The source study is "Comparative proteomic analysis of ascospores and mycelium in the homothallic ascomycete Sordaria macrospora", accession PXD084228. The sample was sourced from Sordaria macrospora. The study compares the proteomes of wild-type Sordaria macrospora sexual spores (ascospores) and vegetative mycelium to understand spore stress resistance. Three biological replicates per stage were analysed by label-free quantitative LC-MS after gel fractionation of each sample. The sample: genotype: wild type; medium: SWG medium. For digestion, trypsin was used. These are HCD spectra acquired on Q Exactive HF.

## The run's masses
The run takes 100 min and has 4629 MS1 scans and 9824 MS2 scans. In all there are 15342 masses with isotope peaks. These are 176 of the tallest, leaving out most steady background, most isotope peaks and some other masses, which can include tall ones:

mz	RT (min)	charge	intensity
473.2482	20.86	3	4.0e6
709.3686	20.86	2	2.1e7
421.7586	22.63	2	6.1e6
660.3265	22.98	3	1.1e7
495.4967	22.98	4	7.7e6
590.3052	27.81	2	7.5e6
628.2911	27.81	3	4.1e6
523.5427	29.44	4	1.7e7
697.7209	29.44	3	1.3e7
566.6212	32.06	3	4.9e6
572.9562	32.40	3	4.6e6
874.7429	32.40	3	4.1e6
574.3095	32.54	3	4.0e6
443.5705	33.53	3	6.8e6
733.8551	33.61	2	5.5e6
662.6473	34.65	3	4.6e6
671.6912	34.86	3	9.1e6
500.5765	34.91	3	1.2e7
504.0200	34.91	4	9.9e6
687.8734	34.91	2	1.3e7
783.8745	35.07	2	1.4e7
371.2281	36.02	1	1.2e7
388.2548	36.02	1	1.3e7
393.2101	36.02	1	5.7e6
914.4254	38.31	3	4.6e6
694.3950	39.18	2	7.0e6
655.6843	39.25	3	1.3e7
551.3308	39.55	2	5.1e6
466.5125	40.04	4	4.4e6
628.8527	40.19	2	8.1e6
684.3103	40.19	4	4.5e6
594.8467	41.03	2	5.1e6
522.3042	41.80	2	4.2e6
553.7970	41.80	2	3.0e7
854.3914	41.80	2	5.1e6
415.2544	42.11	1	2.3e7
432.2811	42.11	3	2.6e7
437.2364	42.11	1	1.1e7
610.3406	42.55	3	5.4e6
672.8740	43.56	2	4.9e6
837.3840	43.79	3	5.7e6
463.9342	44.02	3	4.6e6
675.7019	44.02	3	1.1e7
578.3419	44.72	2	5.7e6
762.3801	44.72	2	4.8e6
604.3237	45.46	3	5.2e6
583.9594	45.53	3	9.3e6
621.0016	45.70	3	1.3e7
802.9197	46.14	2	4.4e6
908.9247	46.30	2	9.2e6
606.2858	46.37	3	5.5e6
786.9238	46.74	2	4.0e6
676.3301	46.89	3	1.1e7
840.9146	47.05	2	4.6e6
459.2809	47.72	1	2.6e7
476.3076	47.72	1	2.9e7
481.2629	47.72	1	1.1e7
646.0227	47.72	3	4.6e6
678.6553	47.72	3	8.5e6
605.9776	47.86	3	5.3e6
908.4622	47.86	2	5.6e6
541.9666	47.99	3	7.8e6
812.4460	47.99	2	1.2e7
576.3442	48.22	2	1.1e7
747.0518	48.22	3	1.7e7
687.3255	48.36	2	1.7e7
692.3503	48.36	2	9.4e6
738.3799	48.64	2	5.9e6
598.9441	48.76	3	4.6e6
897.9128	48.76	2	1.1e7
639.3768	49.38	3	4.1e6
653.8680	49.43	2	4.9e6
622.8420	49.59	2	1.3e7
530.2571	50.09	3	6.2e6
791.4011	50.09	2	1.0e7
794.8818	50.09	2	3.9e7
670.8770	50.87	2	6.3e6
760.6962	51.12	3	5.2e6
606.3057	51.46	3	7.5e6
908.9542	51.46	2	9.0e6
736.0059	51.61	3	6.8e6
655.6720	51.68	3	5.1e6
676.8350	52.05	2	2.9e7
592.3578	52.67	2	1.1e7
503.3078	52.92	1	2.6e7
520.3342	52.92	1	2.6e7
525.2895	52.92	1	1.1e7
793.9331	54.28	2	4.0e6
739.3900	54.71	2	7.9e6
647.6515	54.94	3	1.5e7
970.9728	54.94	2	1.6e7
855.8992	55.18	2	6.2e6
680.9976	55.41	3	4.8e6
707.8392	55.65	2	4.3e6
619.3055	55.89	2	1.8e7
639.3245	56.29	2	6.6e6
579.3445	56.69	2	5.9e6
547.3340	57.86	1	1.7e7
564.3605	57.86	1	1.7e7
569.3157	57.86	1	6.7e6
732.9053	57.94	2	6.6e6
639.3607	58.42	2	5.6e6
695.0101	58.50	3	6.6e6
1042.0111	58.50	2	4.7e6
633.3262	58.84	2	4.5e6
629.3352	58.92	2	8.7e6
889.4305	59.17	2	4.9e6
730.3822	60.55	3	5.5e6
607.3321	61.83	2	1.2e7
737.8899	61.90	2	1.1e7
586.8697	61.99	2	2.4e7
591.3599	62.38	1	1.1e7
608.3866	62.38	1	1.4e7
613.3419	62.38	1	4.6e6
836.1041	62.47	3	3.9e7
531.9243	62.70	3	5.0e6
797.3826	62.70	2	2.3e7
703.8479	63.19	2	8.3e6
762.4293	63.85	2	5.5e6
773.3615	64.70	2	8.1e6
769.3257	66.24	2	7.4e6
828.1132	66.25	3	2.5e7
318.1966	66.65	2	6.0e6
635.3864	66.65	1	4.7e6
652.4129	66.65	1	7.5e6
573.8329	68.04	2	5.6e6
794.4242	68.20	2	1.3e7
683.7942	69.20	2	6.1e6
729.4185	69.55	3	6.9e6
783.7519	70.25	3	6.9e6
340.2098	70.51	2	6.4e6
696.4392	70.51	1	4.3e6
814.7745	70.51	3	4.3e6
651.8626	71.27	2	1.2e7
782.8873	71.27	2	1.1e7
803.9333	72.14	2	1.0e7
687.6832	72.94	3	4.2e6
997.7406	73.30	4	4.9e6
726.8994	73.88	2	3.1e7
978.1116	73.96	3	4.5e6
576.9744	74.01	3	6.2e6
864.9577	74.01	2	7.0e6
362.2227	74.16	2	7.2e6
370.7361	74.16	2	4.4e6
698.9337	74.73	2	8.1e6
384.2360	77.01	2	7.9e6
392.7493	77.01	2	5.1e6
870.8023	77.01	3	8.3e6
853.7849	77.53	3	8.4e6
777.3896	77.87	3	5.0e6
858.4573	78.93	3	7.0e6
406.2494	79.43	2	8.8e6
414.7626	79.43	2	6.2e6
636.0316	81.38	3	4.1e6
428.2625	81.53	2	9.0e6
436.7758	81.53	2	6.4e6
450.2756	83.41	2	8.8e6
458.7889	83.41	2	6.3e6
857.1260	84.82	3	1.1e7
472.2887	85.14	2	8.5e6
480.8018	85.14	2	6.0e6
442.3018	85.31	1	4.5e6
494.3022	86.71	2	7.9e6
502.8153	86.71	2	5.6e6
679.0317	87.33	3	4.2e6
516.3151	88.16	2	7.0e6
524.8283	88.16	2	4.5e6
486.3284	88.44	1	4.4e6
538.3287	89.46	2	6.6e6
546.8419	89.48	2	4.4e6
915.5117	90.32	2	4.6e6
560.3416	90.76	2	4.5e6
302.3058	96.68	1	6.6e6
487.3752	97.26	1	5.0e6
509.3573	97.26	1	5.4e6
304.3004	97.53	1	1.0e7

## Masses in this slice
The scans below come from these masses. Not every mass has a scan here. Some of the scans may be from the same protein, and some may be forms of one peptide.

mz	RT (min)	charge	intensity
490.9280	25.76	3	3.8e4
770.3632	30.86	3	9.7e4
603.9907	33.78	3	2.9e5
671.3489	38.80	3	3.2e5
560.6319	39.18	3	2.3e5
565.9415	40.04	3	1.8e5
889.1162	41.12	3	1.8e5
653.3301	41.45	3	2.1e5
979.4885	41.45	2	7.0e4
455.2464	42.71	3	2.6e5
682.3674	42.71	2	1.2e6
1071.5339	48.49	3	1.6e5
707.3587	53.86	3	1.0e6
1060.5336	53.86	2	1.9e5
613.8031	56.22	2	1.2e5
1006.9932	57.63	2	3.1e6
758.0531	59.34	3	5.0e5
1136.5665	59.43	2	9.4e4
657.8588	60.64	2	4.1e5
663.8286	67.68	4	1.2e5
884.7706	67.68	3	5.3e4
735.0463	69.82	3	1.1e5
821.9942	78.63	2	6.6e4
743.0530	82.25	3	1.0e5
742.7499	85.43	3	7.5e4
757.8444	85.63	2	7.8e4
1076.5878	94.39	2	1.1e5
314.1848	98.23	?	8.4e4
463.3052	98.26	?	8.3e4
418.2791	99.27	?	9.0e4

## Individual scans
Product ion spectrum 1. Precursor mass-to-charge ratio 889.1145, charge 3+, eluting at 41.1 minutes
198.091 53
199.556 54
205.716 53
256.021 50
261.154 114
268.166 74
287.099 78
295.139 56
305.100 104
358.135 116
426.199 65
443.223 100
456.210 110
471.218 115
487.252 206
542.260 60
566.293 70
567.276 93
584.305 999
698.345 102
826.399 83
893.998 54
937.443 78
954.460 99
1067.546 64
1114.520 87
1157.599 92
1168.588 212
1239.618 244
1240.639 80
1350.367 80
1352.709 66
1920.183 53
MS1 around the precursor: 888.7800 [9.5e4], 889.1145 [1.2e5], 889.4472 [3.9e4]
Fragment annotation: nothing assigned
Rank 1: not identified

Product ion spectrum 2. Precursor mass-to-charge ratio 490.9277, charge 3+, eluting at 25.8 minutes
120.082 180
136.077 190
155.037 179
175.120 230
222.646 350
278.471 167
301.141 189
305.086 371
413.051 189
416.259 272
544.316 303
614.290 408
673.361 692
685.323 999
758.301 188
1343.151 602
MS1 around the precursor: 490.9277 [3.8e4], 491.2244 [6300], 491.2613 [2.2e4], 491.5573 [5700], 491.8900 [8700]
Fragment annotation:
175.120 → y1
416.259 → y3
544.316 → y4
614.290 → b5
673.361 → y5
685.323 → b6
Rank 1: NIRDDAIEQIQR, confident

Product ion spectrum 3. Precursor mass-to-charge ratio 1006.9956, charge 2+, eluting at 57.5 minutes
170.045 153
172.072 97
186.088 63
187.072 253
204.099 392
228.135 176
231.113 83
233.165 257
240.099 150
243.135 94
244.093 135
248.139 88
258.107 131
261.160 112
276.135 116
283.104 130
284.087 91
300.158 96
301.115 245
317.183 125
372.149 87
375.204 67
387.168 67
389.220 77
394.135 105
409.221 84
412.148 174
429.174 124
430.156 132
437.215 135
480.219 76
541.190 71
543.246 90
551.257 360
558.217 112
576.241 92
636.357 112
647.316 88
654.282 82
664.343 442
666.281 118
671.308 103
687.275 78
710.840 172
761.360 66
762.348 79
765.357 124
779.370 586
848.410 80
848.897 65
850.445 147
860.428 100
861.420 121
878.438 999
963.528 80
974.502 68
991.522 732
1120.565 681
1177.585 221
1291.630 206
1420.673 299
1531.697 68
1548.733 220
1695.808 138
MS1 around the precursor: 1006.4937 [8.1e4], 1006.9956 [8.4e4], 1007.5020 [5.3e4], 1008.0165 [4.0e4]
Fragment annotation: nothing assigned
Rank 1: no confident match

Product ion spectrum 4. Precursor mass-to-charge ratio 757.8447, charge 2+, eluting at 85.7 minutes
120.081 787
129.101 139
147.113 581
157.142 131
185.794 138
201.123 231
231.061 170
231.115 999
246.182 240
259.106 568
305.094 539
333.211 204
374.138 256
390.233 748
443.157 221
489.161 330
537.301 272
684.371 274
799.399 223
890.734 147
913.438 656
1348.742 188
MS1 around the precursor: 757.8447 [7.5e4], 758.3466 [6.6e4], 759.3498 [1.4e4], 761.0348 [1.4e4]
Fragment annotation:
120.081 → immonium F
129.101 → y1-H2O
147.113 → y1
231.061 → int(DD)
231.115 → a2
246.182 → y2
259.106 → b2
333.211 → y3
374.138 → b3
390.233 → y4
489.161 → b4
537.301 → y5
684.371 → y6
799.399 → y7
913.438 → y8
Rank 1: [Gln->pyro-Glu]-QFDDLNDFFGSVK, confident

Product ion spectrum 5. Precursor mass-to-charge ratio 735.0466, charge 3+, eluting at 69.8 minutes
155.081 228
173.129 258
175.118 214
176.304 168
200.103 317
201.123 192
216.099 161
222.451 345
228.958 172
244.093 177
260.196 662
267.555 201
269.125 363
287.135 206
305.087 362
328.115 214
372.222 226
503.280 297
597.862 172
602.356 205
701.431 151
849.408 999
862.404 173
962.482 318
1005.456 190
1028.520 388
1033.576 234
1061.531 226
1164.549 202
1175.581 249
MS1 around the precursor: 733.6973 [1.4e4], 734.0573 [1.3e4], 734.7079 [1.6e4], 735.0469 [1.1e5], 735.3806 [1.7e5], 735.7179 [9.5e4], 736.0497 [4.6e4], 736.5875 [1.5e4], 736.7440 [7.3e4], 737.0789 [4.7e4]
Fragment annotation:
173.129 → int(SI-CO)
200.103 → b3
201.123 → int(SI)
216.099 → int(GAS)
244.093 → int(NE)
260.196 → y2
269.125 → b4-H2O
287.135 → b4
328.115 → int(PDD)
503.280 → y4
602.356 → y5
701.431 → y6
849.408 → b9
962.482 → b10
1028.520 → y9
1175.581 → b12
Rank 1: AGASIVVNDLVNPDDVVNEIK, carrying a sodium ion in place of a proton (+21.982 Da) at an undetermined site, tentative

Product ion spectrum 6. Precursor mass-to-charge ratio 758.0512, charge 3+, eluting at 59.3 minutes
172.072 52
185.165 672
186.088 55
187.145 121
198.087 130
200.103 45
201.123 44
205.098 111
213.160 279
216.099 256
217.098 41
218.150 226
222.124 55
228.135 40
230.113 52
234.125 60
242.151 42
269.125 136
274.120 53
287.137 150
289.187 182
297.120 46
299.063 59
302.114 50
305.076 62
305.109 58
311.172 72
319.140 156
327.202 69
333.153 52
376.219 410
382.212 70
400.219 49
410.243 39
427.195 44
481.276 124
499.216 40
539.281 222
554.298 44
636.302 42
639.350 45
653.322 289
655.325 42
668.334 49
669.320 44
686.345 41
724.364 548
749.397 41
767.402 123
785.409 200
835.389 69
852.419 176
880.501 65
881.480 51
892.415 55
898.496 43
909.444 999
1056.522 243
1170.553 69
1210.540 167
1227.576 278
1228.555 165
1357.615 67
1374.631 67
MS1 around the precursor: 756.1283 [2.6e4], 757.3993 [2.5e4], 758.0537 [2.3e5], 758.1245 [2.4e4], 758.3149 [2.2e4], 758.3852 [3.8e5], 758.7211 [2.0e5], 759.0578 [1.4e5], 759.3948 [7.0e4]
Fragment annotation:
172.072 → int(GN)
185.165 → a2
186.088 → int(GQ)
198.087 → int(NT-H2O)
200.103 → int(QA)
201.123 → y2-NH3
205.098 → int(FG)
213.160 → b2
216.099 → int(NT)
218.150 → y2
228.135 → int(IN)
230.113 → int(ASA)
242.151 → int(AGL)
269.125 → int(NTA-H2O)
287.137 → int(NTA)
289.187 → y3
319.140 → int(FGN)
327.202 → b3
333.153 → int(FGQ)
376.219 → y4
400.219 → int(INTA)
410.243 → b4-H2O
481.276 → b5-H2O
539.281 → y5
636.302 → y6-NH3
639.350 → b7-H2O
653.322 → y6
724.364 → y7
767.402 → b9-H2O
785.409 → b9
835.389 → y8-NH3
852.419 → y8
881.480 → b10-NH3
892.415 → y9-NH3
898.496 → b10
909.444 → y9
1056.522 → y10
1170.553 → y11
1210.540 → y12-NH3
1227.576 → y12
1357.615 → y13-NH3
1374.631 → y13
Rank 1: VINTASAAGLFGNFGQANYSAAK, confident

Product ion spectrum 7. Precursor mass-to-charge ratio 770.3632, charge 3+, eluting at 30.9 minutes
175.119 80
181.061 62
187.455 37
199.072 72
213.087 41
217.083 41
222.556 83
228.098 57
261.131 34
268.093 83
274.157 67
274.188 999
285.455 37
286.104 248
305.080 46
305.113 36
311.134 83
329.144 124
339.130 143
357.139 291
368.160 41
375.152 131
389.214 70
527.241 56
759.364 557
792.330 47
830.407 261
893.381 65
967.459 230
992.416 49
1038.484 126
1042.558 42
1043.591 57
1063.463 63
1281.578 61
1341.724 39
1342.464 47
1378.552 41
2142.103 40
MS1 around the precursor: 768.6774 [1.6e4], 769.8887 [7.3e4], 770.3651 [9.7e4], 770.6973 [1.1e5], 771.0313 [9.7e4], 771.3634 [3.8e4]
Fragment annotation:
175.119 → y1
199.072 → b2-H2O
213.087 → int(PD)
217.083 → b2
274.188 → y2
286.104 → b3-H2O
357.139 → b4-H2O
375.152 → b4
389.214 → y3
527.241 → b6-H2O
759.364 → y7
830.407 → y8
967.459 → y9
1281.578 → y13
Rank 1: ESSALGLTGPDGGEAHAPSADDVR, fairly confident

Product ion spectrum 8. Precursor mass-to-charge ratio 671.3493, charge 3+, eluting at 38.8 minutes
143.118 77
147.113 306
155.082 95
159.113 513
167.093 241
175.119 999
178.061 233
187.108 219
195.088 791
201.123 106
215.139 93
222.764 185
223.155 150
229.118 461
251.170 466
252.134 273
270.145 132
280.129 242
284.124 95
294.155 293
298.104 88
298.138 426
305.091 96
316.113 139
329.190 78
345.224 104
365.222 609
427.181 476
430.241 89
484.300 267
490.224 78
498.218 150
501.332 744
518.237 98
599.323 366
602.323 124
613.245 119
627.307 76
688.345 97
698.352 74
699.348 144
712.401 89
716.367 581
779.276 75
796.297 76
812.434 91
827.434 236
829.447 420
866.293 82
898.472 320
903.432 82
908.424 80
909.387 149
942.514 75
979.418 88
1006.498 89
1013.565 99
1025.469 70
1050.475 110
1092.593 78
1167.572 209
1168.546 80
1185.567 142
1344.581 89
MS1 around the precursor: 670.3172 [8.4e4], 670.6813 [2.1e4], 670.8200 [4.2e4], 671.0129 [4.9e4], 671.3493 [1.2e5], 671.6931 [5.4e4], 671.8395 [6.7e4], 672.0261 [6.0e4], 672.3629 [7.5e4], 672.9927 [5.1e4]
Fragment annotation:
155.082 → b2
175.119 → y1
252.134 → int(TPA-H2O)
270.145 → int(TPA)
284.124 → b3
329.190 → y3
430.241 → y4
602.323 → y6
698.352 → y7-H2O
699.348 → y7-NH3
716.367 → y7
812.434 → y8-NH3
829.447 → y8
908.424 → b10-H2O
909.387 → b10-NH3
1013.565 → y10
1050.475 → b12-H2O
Rank 1: GPEGTPATQSAALLNTATGPR at M+2, fairly confident

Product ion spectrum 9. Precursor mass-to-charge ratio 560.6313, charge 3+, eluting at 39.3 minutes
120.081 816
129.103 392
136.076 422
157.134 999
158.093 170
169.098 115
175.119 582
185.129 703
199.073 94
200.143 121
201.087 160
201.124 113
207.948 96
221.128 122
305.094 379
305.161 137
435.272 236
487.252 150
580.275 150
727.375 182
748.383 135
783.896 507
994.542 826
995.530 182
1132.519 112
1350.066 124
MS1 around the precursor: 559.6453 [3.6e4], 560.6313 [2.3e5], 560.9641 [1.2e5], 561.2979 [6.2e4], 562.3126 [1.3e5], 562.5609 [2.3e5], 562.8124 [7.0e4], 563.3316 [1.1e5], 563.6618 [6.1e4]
Fragment annotation:
120.081 → immonium F
136.076 → immonium Y
157.134 → a2
158.093 → y1-NH3
169.098 → int(PA)
175.119 → y1
185.129 → b2
201.087 → int(AE)
305.161 → y2-NH3
435.272 → y3
727.375 → y5
748.383 → y12^2
783.896 → y13^2
994.542 → y8
Rank 1: IAEESRPAVYEIFR, fairly confident

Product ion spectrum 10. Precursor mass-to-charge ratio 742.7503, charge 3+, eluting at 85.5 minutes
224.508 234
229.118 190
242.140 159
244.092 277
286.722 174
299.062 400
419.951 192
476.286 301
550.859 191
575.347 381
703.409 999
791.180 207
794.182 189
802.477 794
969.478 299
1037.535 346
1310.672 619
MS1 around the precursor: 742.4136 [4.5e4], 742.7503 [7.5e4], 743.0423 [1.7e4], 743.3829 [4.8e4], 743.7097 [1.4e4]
Fragment annotation:
229.118 → int(LD)
244.092 → b2
476.286 → y4
575.347 → y5
703.409 → y6
802.477 → y7
969.478 → b8
1310.672 → b11
Rank 1: DQLLTHNFLLDIVQVTISR at M+1, fairly confident

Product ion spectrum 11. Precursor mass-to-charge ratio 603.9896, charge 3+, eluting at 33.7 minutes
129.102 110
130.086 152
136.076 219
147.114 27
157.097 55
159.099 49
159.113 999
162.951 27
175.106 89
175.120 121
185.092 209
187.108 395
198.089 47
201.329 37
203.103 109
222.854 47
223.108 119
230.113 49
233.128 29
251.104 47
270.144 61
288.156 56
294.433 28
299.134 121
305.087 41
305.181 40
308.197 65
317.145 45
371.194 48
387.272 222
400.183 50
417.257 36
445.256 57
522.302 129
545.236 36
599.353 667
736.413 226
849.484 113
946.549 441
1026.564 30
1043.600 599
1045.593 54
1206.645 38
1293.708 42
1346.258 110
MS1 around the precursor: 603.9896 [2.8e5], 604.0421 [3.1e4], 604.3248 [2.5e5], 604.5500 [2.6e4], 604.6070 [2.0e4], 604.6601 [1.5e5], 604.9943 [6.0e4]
Fragment annotation:
136.076 → immonium Y
159.113 → a2
175.106 → int(TT-CO)
175.120 → y1
185.092 → int(TT-H2O)
187.108 → b2
203.103 → int(TT)
223.108 → int(SY-CO)
230.113 → int(TQ)
251.104 → int(SY)
270.144 → b3-H2O
288.156 → b3
299.134 → int(TQS-H2O)
308.197 → int(PPL)
317.145 → int(TQS)
371.194 → b4-H2O
387.272 → y3
445.256 → int(PPLH)
522.302 → y9^2
599.353 → y5
736.413 → y6
946.549 → y8
1043.600 → y9
1293.708 → y11
Rank 1: SVTTQSYPPLHPDLVR, confident

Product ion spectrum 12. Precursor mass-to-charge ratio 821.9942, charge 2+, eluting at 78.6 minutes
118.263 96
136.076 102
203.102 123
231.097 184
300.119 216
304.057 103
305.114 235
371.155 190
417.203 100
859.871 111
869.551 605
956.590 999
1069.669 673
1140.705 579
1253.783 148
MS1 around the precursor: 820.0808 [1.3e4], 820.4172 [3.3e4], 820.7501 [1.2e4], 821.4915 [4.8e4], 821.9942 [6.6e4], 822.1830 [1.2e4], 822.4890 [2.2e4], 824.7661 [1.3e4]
Fragment annotation:
203.102 → a2
231.097 → b2
300.119 → b3-H2O
371.155 → b4-H2O
869.551 → y8
956.590 → y9
1069.669 → y10
1140.705 → y11
1253.783 → y12
Rank 1: TESALALSGALQVLLR at M+1, fairly confident

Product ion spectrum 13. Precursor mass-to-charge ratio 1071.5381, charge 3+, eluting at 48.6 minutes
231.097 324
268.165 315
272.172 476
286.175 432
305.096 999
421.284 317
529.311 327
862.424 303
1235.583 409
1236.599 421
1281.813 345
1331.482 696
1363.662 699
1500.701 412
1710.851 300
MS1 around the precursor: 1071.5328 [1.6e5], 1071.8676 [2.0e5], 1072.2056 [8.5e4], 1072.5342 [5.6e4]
Fragment annotation:
231.097 → int(TE)
268.165 → b3-H2O
272.172 → y2
286.175 → b3
529.311 → y5
1235.583 → y13
1363.662 → y14
1500.701 → y15
1710.851 → y17
Rank 1: ALTETQSSLLGGENTPLHQGAGSTGFESVAPR, tentative

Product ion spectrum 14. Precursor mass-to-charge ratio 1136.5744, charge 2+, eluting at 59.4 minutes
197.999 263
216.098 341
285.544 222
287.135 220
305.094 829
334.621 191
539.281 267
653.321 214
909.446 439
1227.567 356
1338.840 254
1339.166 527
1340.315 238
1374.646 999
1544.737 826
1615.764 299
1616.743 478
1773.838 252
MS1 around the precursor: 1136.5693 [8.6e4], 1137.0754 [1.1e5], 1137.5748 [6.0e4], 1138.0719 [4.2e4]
Same neutral mass as scan 6, at another charge and at about the same time. Recurring here: scan 6's y5, y6, y9, y12 and y13.
Fragment annotation:
216.098 → int(NT)
287.135 → int(NTA)
539.281 → y5
653.321 → y6
909.446 → y9
1227.567 → y12
1374.646 → y13
1544.737 → y15
1615.764 → y16
1773.838 → y18
Rank 1: VINTASAAGLFGNFGQANYSAAK, fairly confident

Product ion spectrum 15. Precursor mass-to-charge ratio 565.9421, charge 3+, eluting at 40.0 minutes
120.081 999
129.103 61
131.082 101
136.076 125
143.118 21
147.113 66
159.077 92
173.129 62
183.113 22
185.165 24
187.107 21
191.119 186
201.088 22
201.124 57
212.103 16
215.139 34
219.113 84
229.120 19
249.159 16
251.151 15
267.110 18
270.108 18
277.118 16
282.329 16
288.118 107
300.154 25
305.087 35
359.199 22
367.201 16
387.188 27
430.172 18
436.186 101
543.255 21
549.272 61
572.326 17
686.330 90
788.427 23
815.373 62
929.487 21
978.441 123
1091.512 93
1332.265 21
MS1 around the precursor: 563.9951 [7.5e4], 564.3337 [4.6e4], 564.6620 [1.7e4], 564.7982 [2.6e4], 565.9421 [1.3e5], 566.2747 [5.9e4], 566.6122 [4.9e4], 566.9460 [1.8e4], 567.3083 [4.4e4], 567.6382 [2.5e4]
Fragment annotation:
120.081 → immonium F
129.103 → y1-H2O
131.082 → int(AS-CO)
136.076 → immonium Y
147.113 → y1
159.077 → int(AS)
191.119 → a2
201.088 → int(AE)
201.124 → int(EV-CO)
219.113 → b2
229.120 → int(EV)
251.151 → int(HI)
267.110 → int(EH)
270.108 → int(SAE-H2O)
288.118 → int(SAE)
300.154 → int(AEV)
387.188 → int(SAEV)
430.172 → int(YEH)
436.186 → y3
543.255 → int(LYEH)
549.272 → y4
686.330 → y5
815.373 → y6
978.441 → y7
1091.512 → y8
Rank 1: FASAEVLYEHIC[Carbamidomethyl]EK, confident

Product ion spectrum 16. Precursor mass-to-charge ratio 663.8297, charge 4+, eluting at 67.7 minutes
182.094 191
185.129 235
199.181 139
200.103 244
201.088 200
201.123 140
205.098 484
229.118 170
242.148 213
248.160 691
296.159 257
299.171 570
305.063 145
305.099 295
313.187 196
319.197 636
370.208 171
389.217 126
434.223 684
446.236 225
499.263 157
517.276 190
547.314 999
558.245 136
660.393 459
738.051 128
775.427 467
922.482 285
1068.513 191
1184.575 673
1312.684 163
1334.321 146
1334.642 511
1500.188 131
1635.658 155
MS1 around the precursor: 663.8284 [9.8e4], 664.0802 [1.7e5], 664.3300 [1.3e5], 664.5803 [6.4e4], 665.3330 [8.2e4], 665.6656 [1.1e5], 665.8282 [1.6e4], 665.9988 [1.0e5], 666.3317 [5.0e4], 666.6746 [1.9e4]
Fragment annotation:
185.129 → int(AI)
200.103 → int(QA)
201.088 → int(AE)
201.123 → int(DI-CO)
205.098 → b2
229.118 → int(DI)
242.148 → int(IQ)
248.160 → y2
299.171 → int(GIQ)
313.187 → int(IQA)
319.197 → y3
370.208 → int(GIQA)
434.223 → y4
446.236 → b4
499.263 → b5-H2O
517.276 → b5
547.314 → y5
660.393 → y6
775.427 → y7
922.482 → y8
1068.513 → y18^2
1184.575 → y10
1312.684 → y11
Rank 1: FGIQAIAEEDEHKFDFDILDATK, confident

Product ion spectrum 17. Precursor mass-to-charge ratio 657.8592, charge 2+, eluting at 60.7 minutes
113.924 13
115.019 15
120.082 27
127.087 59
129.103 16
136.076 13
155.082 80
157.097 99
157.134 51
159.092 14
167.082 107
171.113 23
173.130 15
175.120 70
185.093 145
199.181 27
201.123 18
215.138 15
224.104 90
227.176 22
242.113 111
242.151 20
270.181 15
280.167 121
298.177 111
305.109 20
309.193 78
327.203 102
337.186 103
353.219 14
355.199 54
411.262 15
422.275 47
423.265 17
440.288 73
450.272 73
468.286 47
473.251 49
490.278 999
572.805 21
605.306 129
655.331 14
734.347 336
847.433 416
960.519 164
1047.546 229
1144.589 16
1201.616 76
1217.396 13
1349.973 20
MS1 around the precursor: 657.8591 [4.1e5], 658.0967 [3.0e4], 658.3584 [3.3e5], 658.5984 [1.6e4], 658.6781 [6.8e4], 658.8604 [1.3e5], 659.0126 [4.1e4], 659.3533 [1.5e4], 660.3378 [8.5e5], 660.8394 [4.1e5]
Fragment annotation:
120.082 → immonium F
127.087 → int(GP-CO)
155.082 → int(GP)
157.097 → int(PS-CO)
167.082 → int(PS-H2O)
171.113 → b2
173.130 → int(SL-CO)
175.120 → y1
185.093 → int(PS)
199.181 → int(LL-CO)
201.123 → int(SL)
224.104 → int(GPS-H2O)
227.176 → int(LL)
242.113 → int(GPS)
280.167 → int(PSL-H2O)
298.177 → int(PSL)
327.203 → a4
337.186 → b4-H2O
355.199 → b4
411.262 → int(PSLL)
440.288 → a5
450.272 → b5-H2O
468.286 → b5
473.251 → y4-NH3
490.278 → y4
572.805 → y10^2
605.306 → y5
655.331 → int(PSLLED)
734.347 → y6
847.433 → y7
960.519 → y8
1047.546 → y9
1201.616 → y11
Rank 1: IGPSLLEDPFAR, confident

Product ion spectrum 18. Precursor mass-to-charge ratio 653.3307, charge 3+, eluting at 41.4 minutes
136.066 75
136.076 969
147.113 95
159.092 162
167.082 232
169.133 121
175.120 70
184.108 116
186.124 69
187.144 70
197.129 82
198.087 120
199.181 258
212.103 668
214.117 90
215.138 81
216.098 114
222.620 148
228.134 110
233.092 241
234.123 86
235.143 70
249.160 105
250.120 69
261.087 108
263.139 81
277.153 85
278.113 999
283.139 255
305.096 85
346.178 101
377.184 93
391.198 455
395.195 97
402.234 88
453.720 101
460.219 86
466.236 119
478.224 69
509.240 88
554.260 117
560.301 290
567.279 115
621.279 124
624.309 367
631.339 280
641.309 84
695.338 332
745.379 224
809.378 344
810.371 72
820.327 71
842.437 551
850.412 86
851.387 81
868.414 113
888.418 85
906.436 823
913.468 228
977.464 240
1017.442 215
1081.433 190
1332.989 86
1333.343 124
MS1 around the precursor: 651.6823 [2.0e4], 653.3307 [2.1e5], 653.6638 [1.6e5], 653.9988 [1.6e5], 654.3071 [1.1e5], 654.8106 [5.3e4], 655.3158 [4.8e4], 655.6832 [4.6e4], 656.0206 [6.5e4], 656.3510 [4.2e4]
Fragment annotation:
136.076 → immonium Y
147.113 → y1
184.108 → int(PN-CO)
186.124 → int(VN-CO)
187.144 → int(TI-CO)
197.129 → int(TI-H2O)
198.087 → int(NT-H2O)
212.103 → int(PN)
214.117 → int(VN)
215.138 → int(TI)
216.098 → int(NT)
228.134 → int(NI)
235.143 → int(YV-CO)
249.160 → int(IY-CO)
250.120 → a2
261.087 → b2-NH3
263.139 → int(YV)
277.153 → int(IY)
278.113 → b2
283.139 → int(APN)
377.184 → y3-H2O
391.198 → b3
395.195 → y3
402.234 → y4-CH4SO
453.720 → y9^2
466.236 → y4
554.260 → b4
560.301 → y6-CH4SO
567.279 → y5
624.309 → y6
631.339 → y7-CH4SO
695.338 → y7
745.379 → y8-CH4SO
809.378 → y8
842.437 → y9-CH4SO
850.412 → b7-H2O
851.387 → b7-NH3
868.414 → b7
888.418 → y9-H2O
906.436 → y9
913.468 → y10-CH4SO
977.464 → y10
Rank 1: YNIYVNTIAPNAGTAM[Oxidation]TK, confident

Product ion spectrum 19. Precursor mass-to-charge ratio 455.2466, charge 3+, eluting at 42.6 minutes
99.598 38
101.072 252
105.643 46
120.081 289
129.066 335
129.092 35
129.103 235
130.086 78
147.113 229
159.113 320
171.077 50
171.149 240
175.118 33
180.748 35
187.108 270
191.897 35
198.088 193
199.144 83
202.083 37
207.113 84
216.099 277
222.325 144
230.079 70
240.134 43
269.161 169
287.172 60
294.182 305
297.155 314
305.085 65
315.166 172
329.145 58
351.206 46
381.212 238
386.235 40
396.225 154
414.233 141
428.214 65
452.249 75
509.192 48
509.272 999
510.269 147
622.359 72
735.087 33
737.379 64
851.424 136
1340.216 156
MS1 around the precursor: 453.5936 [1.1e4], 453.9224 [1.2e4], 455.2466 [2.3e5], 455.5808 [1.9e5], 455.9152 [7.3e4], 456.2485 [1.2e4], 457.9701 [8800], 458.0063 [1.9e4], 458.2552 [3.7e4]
Fragment annotation:
101.072 → a2
120.081 → immonium F
129.066 → b2
129.103 → y1-H2O
130.086 → y1-NH3
147.113 → y1
159.113 → int(SV-CO)
171.149 → int(VV-CO)
187.108 → int(SV)
198.088 → b3-H2O
199.144 → int(VV)
202.083 → int(ND-CO)
216.099 → b3
230.079 → int(ND)
287.172 → a4
294.182 → y2
297.155 → b4-H2O
315.166 → b4
329.145 → int(VND)
381.212 → y3
396.225 → b5-H2O
414.233 → b5
428.214 → int(VVND)
452.249 → y4
509.272 → y5
622.359 → y6
737.379 → y7
851.424 → y8
Rank 1: GASVVVNDLGASFK, confident

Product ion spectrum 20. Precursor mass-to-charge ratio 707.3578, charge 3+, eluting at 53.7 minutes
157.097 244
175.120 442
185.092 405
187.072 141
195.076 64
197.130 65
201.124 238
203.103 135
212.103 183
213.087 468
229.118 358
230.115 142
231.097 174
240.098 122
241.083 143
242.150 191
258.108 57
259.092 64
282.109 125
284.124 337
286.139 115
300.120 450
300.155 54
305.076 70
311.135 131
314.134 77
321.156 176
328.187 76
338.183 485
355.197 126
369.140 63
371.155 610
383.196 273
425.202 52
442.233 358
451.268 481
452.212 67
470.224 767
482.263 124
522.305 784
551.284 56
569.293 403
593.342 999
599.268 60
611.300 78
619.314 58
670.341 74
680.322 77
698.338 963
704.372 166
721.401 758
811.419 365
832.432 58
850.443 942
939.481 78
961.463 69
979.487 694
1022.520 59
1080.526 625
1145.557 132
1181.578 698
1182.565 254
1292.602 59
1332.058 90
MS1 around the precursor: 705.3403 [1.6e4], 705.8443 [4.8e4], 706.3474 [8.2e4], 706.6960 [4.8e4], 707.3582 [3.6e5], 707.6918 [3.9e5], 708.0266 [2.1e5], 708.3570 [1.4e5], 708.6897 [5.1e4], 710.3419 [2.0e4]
Fragment annotation:
157.097 → a2
175.120 → y1
185.092 → b2
187.072 → int(DA)
201.124 → int(VE-CO)
203.103 → int(TT)
212.103 → int(QT-H2O)
213.087 → int(PD)
229.118 → int(VE)
230.115 → int(QT)
231.097 → int(TE)
240.098 → int(EQ-H2O)
241.083 → int(EE-H2O)
242.150 → int(IQ)
258.108 → int(EQ)
259.092 → int(EE)
282.109 → b3-H2O
284.124 → int(PDA)
286.139 → int(DAV)
300.120 → b3
321.156 → y2-NH3
328.187 → int(VVE)
338.183 → y2
371.155 → b4
383.196 → int(PDAV)
442.233 → a5
451.268 → y3
452.212 → b5-H2O
470.224 → b5
482.263 → int(PDAVV)
522.305 → y4
551.284 → b6-H2O
569.293 → b6
593.342 → y5
611.300 → int(PDAVVE)
670.341 → a7
680.322 → b7-H2O
698.338 → b7
704.372 → y6-NH3
721.401 → y6
811.419 → b8
832.432 → y7-H2O
850.443 → y7
939.481 → b9
979.487 → y8
1022.520 → b10-H2O
1080.526 → y9
1181.578 → y10
1292.602 → y11-NH3
Rank 1: SPDAVVEIQTTEEQAALYR, confident

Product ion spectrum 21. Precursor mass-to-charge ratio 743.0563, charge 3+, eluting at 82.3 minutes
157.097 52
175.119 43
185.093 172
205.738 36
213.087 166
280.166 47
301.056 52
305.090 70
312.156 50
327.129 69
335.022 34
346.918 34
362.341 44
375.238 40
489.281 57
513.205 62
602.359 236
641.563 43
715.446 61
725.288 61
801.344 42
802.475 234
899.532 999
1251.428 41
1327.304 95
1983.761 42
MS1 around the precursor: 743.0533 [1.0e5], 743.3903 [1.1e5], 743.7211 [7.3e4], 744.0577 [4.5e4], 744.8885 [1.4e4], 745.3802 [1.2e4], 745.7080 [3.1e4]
Fragment annotation:
157.097 → int(PS-CO)
175.119 → y1
185.093 → int(PS)
213.087 → int(PD)
312.156 → int(PDV)
327.129 → int(PND)
375.238 → y3
489.281 → y4
602.359 → y5
715.446 → y6
725.288 → int(PNDWPD)
802.475 → y7
899.532 → y8
Rank 1: IDYPNDWPDVIPSIINVTR, fairly confident

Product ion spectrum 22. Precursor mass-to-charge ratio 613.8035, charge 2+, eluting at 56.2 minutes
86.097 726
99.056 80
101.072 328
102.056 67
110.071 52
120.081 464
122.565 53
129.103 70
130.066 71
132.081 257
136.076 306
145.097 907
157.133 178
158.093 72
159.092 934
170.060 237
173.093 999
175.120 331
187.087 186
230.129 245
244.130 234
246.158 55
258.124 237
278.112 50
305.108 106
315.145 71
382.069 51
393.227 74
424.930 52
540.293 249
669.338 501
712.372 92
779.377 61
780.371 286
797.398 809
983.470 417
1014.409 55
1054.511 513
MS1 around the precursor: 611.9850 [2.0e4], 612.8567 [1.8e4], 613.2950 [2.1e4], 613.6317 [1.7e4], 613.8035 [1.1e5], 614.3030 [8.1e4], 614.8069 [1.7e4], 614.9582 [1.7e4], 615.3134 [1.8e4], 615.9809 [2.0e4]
Fragment annotation:
101.072 → immonium Q
102.056 → immonium E
120.081 → immonium F
145.097 → a2
158.093 → y1-NH3
159.092 → immonium W
173.093 → b2
175.120 → y1
230.129 → int(AW-CO)
244.130 → b3
246.158 → y2
258.124 → int(AW)
315.145 → int(WQ)
393.227 → y3
540.293 → y4
669.338 → y5
779.377 → y6-H2O
780.371 → y6-NH3
797.398 → y6
983.470 → y7
1054.511 → y8
Rank 1: TAAWQEFFAR, confident

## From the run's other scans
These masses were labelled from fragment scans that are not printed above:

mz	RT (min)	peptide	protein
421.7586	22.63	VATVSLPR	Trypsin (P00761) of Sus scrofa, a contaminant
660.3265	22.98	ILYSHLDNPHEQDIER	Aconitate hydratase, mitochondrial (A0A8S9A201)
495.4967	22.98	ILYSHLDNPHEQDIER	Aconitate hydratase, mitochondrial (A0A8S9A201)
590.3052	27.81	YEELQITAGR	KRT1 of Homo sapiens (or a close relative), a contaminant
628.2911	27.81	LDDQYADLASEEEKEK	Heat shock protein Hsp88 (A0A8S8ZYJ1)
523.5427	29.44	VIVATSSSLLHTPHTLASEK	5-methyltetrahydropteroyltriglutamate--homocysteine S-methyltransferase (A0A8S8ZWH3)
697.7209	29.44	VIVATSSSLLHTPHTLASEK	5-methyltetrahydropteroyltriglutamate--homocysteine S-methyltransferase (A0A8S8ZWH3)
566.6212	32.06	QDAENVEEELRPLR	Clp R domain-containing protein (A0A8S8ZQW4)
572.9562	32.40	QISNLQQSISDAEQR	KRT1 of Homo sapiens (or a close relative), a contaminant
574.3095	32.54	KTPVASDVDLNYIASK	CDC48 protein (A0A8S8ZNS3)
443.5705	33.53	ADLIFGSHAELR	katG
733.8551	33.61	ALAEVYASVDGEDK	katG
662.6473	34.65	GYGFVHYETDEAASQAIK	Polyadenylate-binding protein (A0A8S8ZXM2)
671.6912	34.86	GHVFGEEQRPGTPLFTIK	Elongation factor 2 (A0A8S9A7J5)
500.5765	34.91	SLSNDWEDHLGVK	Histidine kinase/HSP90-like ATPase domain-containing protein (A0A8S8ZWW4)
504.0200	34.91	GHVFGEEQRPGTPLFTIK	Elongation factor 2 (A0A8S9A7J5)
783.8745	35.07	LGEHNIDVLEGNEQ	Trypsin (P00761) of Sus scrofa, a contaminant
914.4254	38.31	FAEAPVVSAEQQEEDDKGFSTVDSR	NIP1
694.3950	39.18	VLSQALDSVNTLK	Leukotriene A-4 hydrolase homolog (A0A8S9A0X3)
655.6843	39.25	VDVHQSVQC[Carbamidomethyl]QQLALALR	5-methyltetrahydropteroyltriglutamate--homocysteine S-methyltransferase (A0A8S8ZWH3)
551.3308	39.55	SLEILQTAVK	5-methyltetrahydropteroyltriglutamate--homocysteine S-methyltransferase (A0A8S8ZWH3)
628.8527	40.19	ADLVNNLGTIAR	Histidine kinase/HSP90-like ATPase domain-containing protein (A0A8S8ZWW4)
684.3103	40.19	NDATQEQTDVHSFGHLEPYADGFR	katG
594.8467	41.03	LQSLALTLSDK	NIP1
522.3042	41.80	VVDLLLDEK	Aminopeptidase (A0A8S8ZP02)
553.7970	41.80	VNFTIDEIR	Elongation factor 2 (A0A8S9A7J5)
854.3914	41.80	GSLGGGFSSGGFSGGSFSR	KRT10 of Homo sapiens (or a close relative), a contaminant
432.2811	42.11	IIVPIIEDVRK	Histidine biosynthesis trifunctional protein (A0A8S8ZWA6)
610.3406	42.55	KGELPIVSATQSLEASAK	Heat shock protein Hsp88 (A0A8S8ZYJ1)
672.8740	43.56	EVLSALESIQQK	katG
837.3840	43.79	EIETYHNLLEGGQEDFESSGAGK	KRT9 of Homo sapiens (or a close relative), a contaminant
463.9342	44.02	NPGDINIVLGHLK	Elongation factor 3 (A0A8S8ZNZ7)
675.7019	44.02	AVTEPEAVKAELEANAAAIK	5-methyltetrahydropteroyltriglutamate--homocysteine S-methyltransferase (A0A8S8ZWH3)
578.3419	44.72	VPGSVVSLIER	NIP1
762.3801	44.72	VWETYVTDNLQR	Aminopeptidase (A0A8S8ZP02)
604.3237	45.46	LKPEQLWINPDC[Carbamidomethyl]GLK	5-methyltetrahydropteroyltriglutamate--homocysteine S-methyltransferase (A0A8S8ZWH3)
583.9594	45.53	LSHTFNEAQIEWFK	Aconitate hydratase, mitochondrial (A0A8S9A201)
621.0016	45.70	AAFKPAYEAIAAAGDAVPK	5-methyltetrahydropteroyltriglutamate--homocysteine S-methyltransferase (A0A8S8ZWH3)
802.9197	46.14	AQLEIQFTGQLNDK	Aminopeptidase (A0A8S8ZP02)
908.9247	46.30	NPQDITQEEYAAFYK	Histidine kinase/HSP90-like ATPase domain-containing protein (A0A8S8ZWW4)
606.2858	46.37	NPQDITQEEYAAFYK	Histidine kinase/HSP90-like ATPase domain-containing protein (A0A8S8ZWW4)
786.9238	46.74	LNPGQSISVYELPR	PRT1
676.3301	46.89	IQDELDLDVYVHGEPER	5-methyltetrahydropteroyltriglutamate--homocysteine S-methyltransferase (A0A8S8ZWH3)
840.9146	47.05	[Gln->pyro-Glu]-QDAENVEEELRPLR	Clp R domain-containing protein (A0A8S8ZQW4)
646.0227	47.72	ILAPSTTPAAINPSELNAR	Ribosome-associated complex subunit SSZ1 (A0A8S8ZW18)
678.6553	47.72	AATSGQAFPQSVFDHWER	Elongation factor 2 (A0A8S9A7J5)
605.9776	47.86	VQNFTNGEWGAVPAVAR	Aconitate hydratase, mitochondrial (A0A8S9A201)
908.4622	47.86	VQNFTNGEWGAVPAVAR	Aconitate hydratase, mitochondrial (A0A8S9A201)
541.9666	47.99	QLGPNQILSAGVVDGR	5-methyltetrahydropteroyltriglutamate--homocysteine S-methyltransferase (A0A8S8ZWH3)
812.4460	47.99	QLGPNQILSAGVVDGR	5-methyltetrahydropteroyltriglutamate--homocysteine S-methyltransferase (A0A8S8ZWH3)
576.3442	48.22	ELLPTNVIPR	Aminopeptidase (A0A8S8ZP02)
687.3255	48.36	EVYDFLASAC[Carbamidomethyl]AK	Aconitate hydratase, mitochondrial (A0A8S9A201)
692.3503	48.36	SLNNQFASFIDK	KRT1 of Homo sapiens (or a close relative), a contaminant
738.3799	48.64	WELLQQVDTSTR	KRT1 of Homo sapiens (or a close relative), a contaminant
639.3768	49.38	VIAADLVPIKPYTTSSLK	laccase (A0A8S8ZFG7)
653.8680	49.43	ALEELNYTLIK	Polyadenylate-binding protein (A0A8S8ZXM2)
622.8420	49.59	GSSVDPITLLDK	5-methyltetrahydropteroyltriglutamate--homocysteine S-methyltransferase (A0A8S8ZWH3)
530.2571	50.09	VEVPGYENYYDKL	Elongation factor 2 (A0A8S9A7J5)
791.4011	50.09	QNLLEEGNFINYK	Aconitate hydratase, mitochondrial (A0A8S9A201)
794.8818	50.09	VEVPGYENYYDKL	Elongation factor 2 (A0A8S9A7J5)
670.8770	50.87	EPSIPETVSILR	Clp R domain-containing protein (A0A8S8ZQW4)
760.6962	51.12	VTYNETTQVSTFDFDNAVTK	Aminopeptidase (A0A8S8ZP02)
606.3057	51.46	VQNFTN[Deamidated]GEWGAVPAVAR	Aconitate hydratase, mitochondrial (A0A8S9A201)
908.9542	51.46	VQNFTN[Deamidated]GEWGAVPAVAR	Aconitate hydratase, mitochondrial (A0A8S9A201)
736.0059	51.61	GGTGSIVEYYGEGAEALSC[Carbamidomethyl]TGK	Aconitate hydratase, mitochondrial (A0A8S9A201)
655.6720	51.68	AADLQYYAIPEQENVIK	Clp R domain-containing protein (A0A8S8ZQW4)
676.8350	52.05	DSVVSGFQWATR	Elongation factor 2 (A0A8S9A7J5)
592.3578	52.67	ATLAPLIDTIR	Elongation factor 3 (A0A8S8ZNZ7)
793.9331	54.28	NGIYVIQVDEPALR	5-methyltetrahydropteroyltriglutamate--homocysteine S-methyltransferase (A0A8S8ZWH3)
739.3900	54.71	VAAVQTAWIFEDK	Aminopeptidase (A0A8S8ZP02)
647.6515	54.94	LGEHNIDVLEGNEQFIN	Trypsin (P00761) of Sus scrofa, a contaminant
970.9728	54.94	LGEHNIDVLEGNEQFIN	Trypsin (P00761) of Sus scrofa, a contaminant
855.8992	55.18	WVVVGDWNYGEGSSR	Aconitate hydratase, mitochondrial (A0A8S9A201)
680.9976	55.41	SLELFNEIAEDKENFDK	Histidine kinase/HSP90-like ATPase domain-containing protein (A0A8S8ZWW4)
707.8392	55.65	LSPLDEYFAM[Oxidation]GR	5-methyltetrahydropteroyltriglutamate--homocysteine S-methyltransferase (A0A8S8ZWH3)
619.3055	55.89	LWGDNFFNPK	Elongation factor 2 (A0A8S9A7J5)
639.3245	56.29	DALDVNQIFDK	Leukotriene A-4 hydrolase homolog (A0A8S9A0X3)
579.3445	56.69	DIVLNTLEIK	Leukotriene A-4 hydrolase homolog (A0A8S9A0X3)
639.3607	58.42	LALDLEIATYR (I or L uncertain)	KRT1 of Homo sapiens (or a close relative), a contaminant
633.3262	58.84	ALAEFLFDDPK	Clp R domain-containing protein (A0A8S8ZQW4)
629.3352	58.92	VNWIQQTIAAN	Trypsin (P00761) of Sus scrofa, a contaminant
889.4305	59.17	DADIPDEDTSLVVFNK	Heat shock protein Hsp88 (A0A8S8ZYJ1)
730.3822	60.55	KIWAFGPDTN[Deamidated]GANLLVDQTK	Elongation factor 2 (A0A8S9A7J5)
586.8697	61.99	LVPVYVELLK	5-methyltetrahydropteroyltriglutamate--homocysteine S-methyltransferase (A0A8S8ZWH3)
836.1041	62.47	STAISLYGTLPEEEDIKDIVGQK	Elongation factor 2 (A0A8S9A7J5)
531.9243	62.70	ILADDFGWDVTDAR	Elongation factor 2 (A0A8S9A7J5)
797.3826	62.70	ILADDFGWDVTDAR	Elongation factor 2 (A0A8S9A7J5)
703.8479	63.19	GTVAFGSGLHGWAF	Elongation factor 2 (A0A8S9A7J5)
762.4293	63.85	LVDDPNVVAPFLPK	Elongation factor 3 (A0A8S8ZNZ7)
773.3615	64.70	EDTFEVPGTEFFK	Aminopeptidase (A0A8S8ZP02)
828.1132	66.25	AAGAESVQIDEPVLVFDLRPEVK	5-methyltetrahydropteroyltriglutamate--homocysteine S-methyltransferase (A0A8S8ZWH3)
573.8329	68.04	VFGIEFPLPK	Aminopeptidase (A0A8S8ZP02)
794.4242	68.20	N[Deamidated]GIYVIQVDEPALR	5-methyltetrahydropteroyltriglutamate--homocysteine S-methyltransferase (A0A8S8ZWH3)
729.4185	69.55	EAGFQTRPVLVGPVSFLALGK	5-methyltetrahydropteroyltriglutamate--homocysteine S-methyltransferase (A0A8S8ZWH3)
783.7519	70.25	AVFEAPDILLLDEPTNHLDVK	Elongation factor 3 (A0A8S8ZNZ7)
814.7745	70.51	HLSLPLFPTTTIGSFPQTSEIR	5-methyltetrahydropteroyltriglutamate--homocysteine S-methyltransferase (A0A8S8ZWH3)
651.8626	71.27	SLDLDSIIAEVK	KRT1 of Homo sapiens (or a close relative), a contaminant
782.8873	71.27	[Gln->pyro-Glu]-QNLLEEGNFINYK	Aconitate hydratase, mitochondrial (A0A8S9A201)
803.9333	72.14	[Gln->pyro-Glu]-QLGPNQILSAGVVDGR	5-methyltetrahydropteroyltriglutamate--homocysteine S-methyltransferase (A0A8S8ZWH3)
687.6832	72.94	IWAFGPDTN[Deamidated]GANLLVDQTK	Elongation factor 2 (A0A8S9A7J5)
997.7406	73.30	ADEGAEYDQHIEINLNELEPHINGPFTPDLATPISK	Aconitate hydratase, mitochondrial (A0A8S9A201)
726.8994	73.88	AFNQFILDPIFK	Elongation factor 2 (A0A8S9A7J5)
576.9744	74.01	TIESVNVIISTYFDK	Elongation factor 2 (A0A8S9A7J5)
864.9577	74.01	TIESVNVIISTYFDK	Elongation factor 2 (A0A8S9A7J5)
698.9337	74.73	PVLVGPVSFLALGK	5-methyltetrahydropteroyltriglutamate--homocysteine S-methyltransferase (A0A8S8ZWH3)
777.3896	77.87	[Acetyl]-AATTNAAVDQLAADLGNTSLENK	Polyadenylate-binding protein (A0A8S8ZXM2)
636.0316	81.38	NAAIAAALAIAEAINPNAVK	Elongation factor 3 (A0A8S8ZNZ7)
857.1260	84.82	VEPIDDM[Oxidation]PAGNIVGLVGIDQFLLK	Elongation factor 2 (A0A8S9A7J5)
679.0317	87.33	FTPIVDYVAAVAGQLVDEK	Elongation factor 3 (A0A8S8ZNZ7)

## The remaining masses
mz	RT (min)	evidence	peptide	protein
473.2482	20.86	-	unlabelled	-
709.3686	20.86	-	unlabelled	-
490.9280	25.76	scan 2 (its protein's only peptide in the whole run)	NIRDDAIEQIQR	Exocyst complex component Sec6 (A0A8S8ZH02) (rests on one peptide)
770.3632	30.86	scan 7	ESSALGLTGPDGGEAHAPSADDVR	Pre-mRNA-splicing factor cef-1 (A0A8S8ZFW7)
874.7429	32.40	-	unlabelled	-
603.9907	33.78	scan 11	SVTTQSYPPLHPDLVR	Importin N-terminal domain-containing protein (A0A8S8ZZS3)
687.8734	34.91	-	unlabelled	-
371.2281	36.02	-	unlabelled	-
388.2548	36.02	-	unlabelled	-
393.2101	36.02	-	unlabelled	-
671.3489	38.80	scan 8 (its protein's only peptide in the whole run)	GPEGTPATQSAALLNTATGPR at M+2	ER membrane protein complex subunit 1 (A0A8S8ZUR7) (rests on one peptide)
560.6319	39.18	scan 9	IAEESRPAVYEIFR	Importin N-terminal domain-containing protein (A0A8S8ZZS3)
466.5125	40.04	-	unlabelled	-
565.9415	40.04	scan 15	FASAEVLYEHIC[Carbamidomethyl]EK	C2H2-type domain-containing protein (A0A8S8ZQV6)
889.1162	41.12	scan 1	unlabelled	-
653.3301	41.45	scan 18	YNIYVNTIAPNAGTAM[Oxidation]TK	Peroxisomal hydratase-dehydrogenase-epimerase (A0A8S8ZHD1)
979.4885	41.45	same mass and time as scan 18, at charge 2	YNIYVNTIAPNAGTAM[Oxidation]TK	Peroxisomal hydratase-dehydrogenase-epimerase (A0A8S8ZHD1)
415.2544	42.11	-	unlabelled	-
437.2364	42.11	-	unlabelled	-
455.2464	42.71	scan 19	GASVVVNDLGASFK	Peroxisomal hydratase-dehydrogenase-epimerase (A0A8S8ZHD1)
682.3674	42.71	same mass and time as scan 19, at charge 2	GASVVVNDLGASFK	Peroxisomal hydratase-dehydrogenase-epimerase (A0A8S8ZHD1)
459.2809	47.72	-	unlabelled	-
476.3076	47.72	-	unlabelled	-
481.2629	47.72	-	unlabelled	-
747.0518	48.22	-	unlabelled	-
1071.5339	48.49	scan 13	ALTETQSSLLGGENTPLHQGAGSTGFESVAPR (uncertain)	Pre-mRNA-splicing factor cef-1 (A0A8S8ZFW7), if the peptide is right
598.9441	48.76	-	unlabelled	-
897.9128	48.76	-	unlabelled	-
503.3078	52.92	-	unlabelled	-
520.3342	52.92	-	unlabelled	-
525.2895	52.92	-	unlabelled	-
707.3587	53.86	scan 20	SPDAVVEIQTTEEQAALYR	Peroxisomal hydratase-dehydrogenase-epimerase (A0A8S8ZHD1)
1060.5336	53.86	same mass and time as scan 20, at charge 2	SPDAVVEIQTTEEQAALYR	Peroxisomal hydratase-dehydrogenase-epimerase (A0A8S8ZHD1)
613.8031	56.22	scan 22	TAAWQEFFAR	Importin N-terminal domain-containing protein (A0A8S8ZZS3)
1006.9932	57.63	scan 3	unlabelled	-
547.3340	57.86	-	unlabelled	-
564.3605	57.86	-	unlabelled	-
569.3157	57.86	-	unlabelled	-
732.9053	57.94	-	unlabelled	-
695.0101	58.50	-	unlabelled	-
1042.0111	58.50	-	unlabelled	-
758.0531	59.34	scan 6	VINTASAAGLFGNFGQANYSAAK	Peroxisomal hydratase-dehydrogenase-epimerase (A0A8S8ZHD1)
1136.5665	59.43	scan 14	VINTASAAGLFGNFGQANYSAAK	Peroxisomal hydratase-dehydrogenase-epimerase (A0A8S8ZHD1)
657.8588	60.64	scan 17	IGPSLLEDPFAR	Catalase (A0A8S8ZIV8)
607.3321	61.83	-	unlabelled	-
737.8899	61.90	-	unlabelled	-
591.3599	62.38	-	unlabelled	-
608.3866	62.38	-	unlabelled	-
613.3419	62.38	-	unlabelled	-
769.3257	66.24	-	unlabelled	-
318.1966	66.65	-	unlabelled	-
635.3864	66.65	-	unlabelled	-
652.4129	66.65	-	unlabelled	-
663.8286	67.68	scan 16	FGIQAIAEEDEHKFDFDILDATK	Catalase (A0A8S8ZIV8)
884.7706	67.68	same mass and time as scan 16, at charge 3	FGIQAIAEEDEHKFDFDILDATK	Catalase (A0A8S8ZIV8)
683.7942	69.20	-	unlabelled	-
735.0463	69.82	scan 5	AGASIVVNDLVNPDDVVNEIK, carrying a sodium ion in place of a proton (+21.982 Da) at an undetermined site (only a guess)	Peroxisomal hydratase-dehydrogenase-epimerase (A0A8S8ZHD1), if the peptide is right
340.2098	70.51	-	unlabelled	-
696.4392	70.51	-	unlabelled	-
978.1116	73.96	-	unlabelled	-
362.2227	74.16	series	likely an ethoxylated polymer, in a series with steps of C2H4O	-
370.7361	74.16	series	likely an ethoxylated polymer, in a series with steps of C2H4O	-
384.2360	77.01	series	likely an ethoxylated polymer, in a series with steps of C2H4O	-
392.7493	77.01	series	likely an ethoxylated polymer, in a series with steps of C2H4O	-
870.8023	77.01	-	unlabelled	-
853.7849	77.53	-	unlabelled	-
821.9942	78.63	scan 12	TESALALSGALQVLLR at M+1	Importin N-terminal domain-containing protein (A0A8S8ZZS3)
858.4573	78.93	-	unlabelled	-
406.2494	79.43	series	likely an ethoxylated polymer, in a series with steps of C2H4O	-
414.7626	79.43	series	likely an ethoxylated polymer, in a series with steps of C2H4O	-
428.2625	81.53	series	likely an ethoxylated polymer, in a series with steps of C2H4O	-
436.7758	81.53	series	likely an ethoxylated polymer, in a series with steps of C2H4O	-
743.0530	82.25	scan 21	IDYPNDWPDVIPSIINVTR	Importin N-terminal domain-containing protein (A0A8S8ZZS3)
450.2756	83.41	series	likely an ethoxylated polymer, in a series with steps of C2H4O	-
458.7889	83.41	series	likely an ethoxylated polymer, in a series with steps of C2H4O	-
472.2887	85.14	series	likely an ethoxylated polymer, in a series with steps of C2H4O	-
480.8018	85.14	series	likely an ethoxylated polymer, in a series with steps of C2H4O	-
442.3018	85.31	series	likely an ethoxylated polymer, in a series with steps of C2H4O	-
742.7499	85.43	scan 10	DQLLTHNFLLDIVQVTISR at M+1	Importin N-terminal domain-containing protein (A0A8S8ZZS3)
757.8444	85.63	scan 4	[Gln->pyro-Glu]-QFDDLNDFFGSVK	C2H2-type domain-containing protein (A0A8S8ZQV6)
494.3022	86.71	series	likely an ethoxylated polymer, in a series with steps of C2H4O	-
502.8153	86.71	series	likely an ethoxylated polymer, in a series with steps of C2H4O	-
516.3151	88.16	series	likely an ethoxylated polymer, in a series with steps of C2H4O	-
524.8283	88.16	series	likely an ethoxylated polymer, in a series with steps of C2H4O	-
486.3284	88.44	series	likely an ethoxylated polymer, in a series with steps of C2H4O	-
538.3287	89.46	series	likely an ethoxylated polymer, in a series with steps of C2H4O	-
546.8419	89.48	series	likely an ethoxylated polymer, in a series with steps of C2H4O	-
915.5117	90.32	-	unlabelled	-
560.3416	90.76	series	likely an ethoxylated polymer, in a series with steps of C2H4O	-
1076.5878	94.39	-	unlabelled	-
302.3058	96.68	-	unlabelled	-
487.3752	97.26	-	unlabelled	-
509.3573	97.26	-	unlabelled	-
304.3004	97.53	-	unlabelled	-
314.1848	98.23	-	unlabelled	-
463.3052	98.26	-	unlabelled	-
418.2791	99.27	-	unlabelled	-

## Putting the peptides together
- Scans 4 and 15: 2 peptides of C2H2-type domain-containing protein (SMACR_08106, A0A8S8ZQV6). These scans cover residues 105-118 and 287-299 of its 620 residues.
- Scans 6, 14, 18, 19 and 20: 4 peptides of Peroxisomal hydratase-dehydrogenase-epimerase (SMACR_09269, A0A8S8ZHD1). These scans cover residues 33-46, 146-168, 479-496 and 781-799 of its 894 residues. Scan 5 may belong here too.
- Scans 9, 10, 11, 12, 21 and 22: 6 peptides of Importin N-terminal domain-containing protein (SMACR_04965, A0A8S8ZZS3). These scans cover residues 157-175, 179-194, 230-239, 427-445, 576-589 and 746-761 of its 1107 residues.
- Scans 16 and 17: 2 peptides of Catalase (SMACR_04557, A0A8S8ZIV8). These scans cover residues 93-104 and 329-351 of its 765 residues.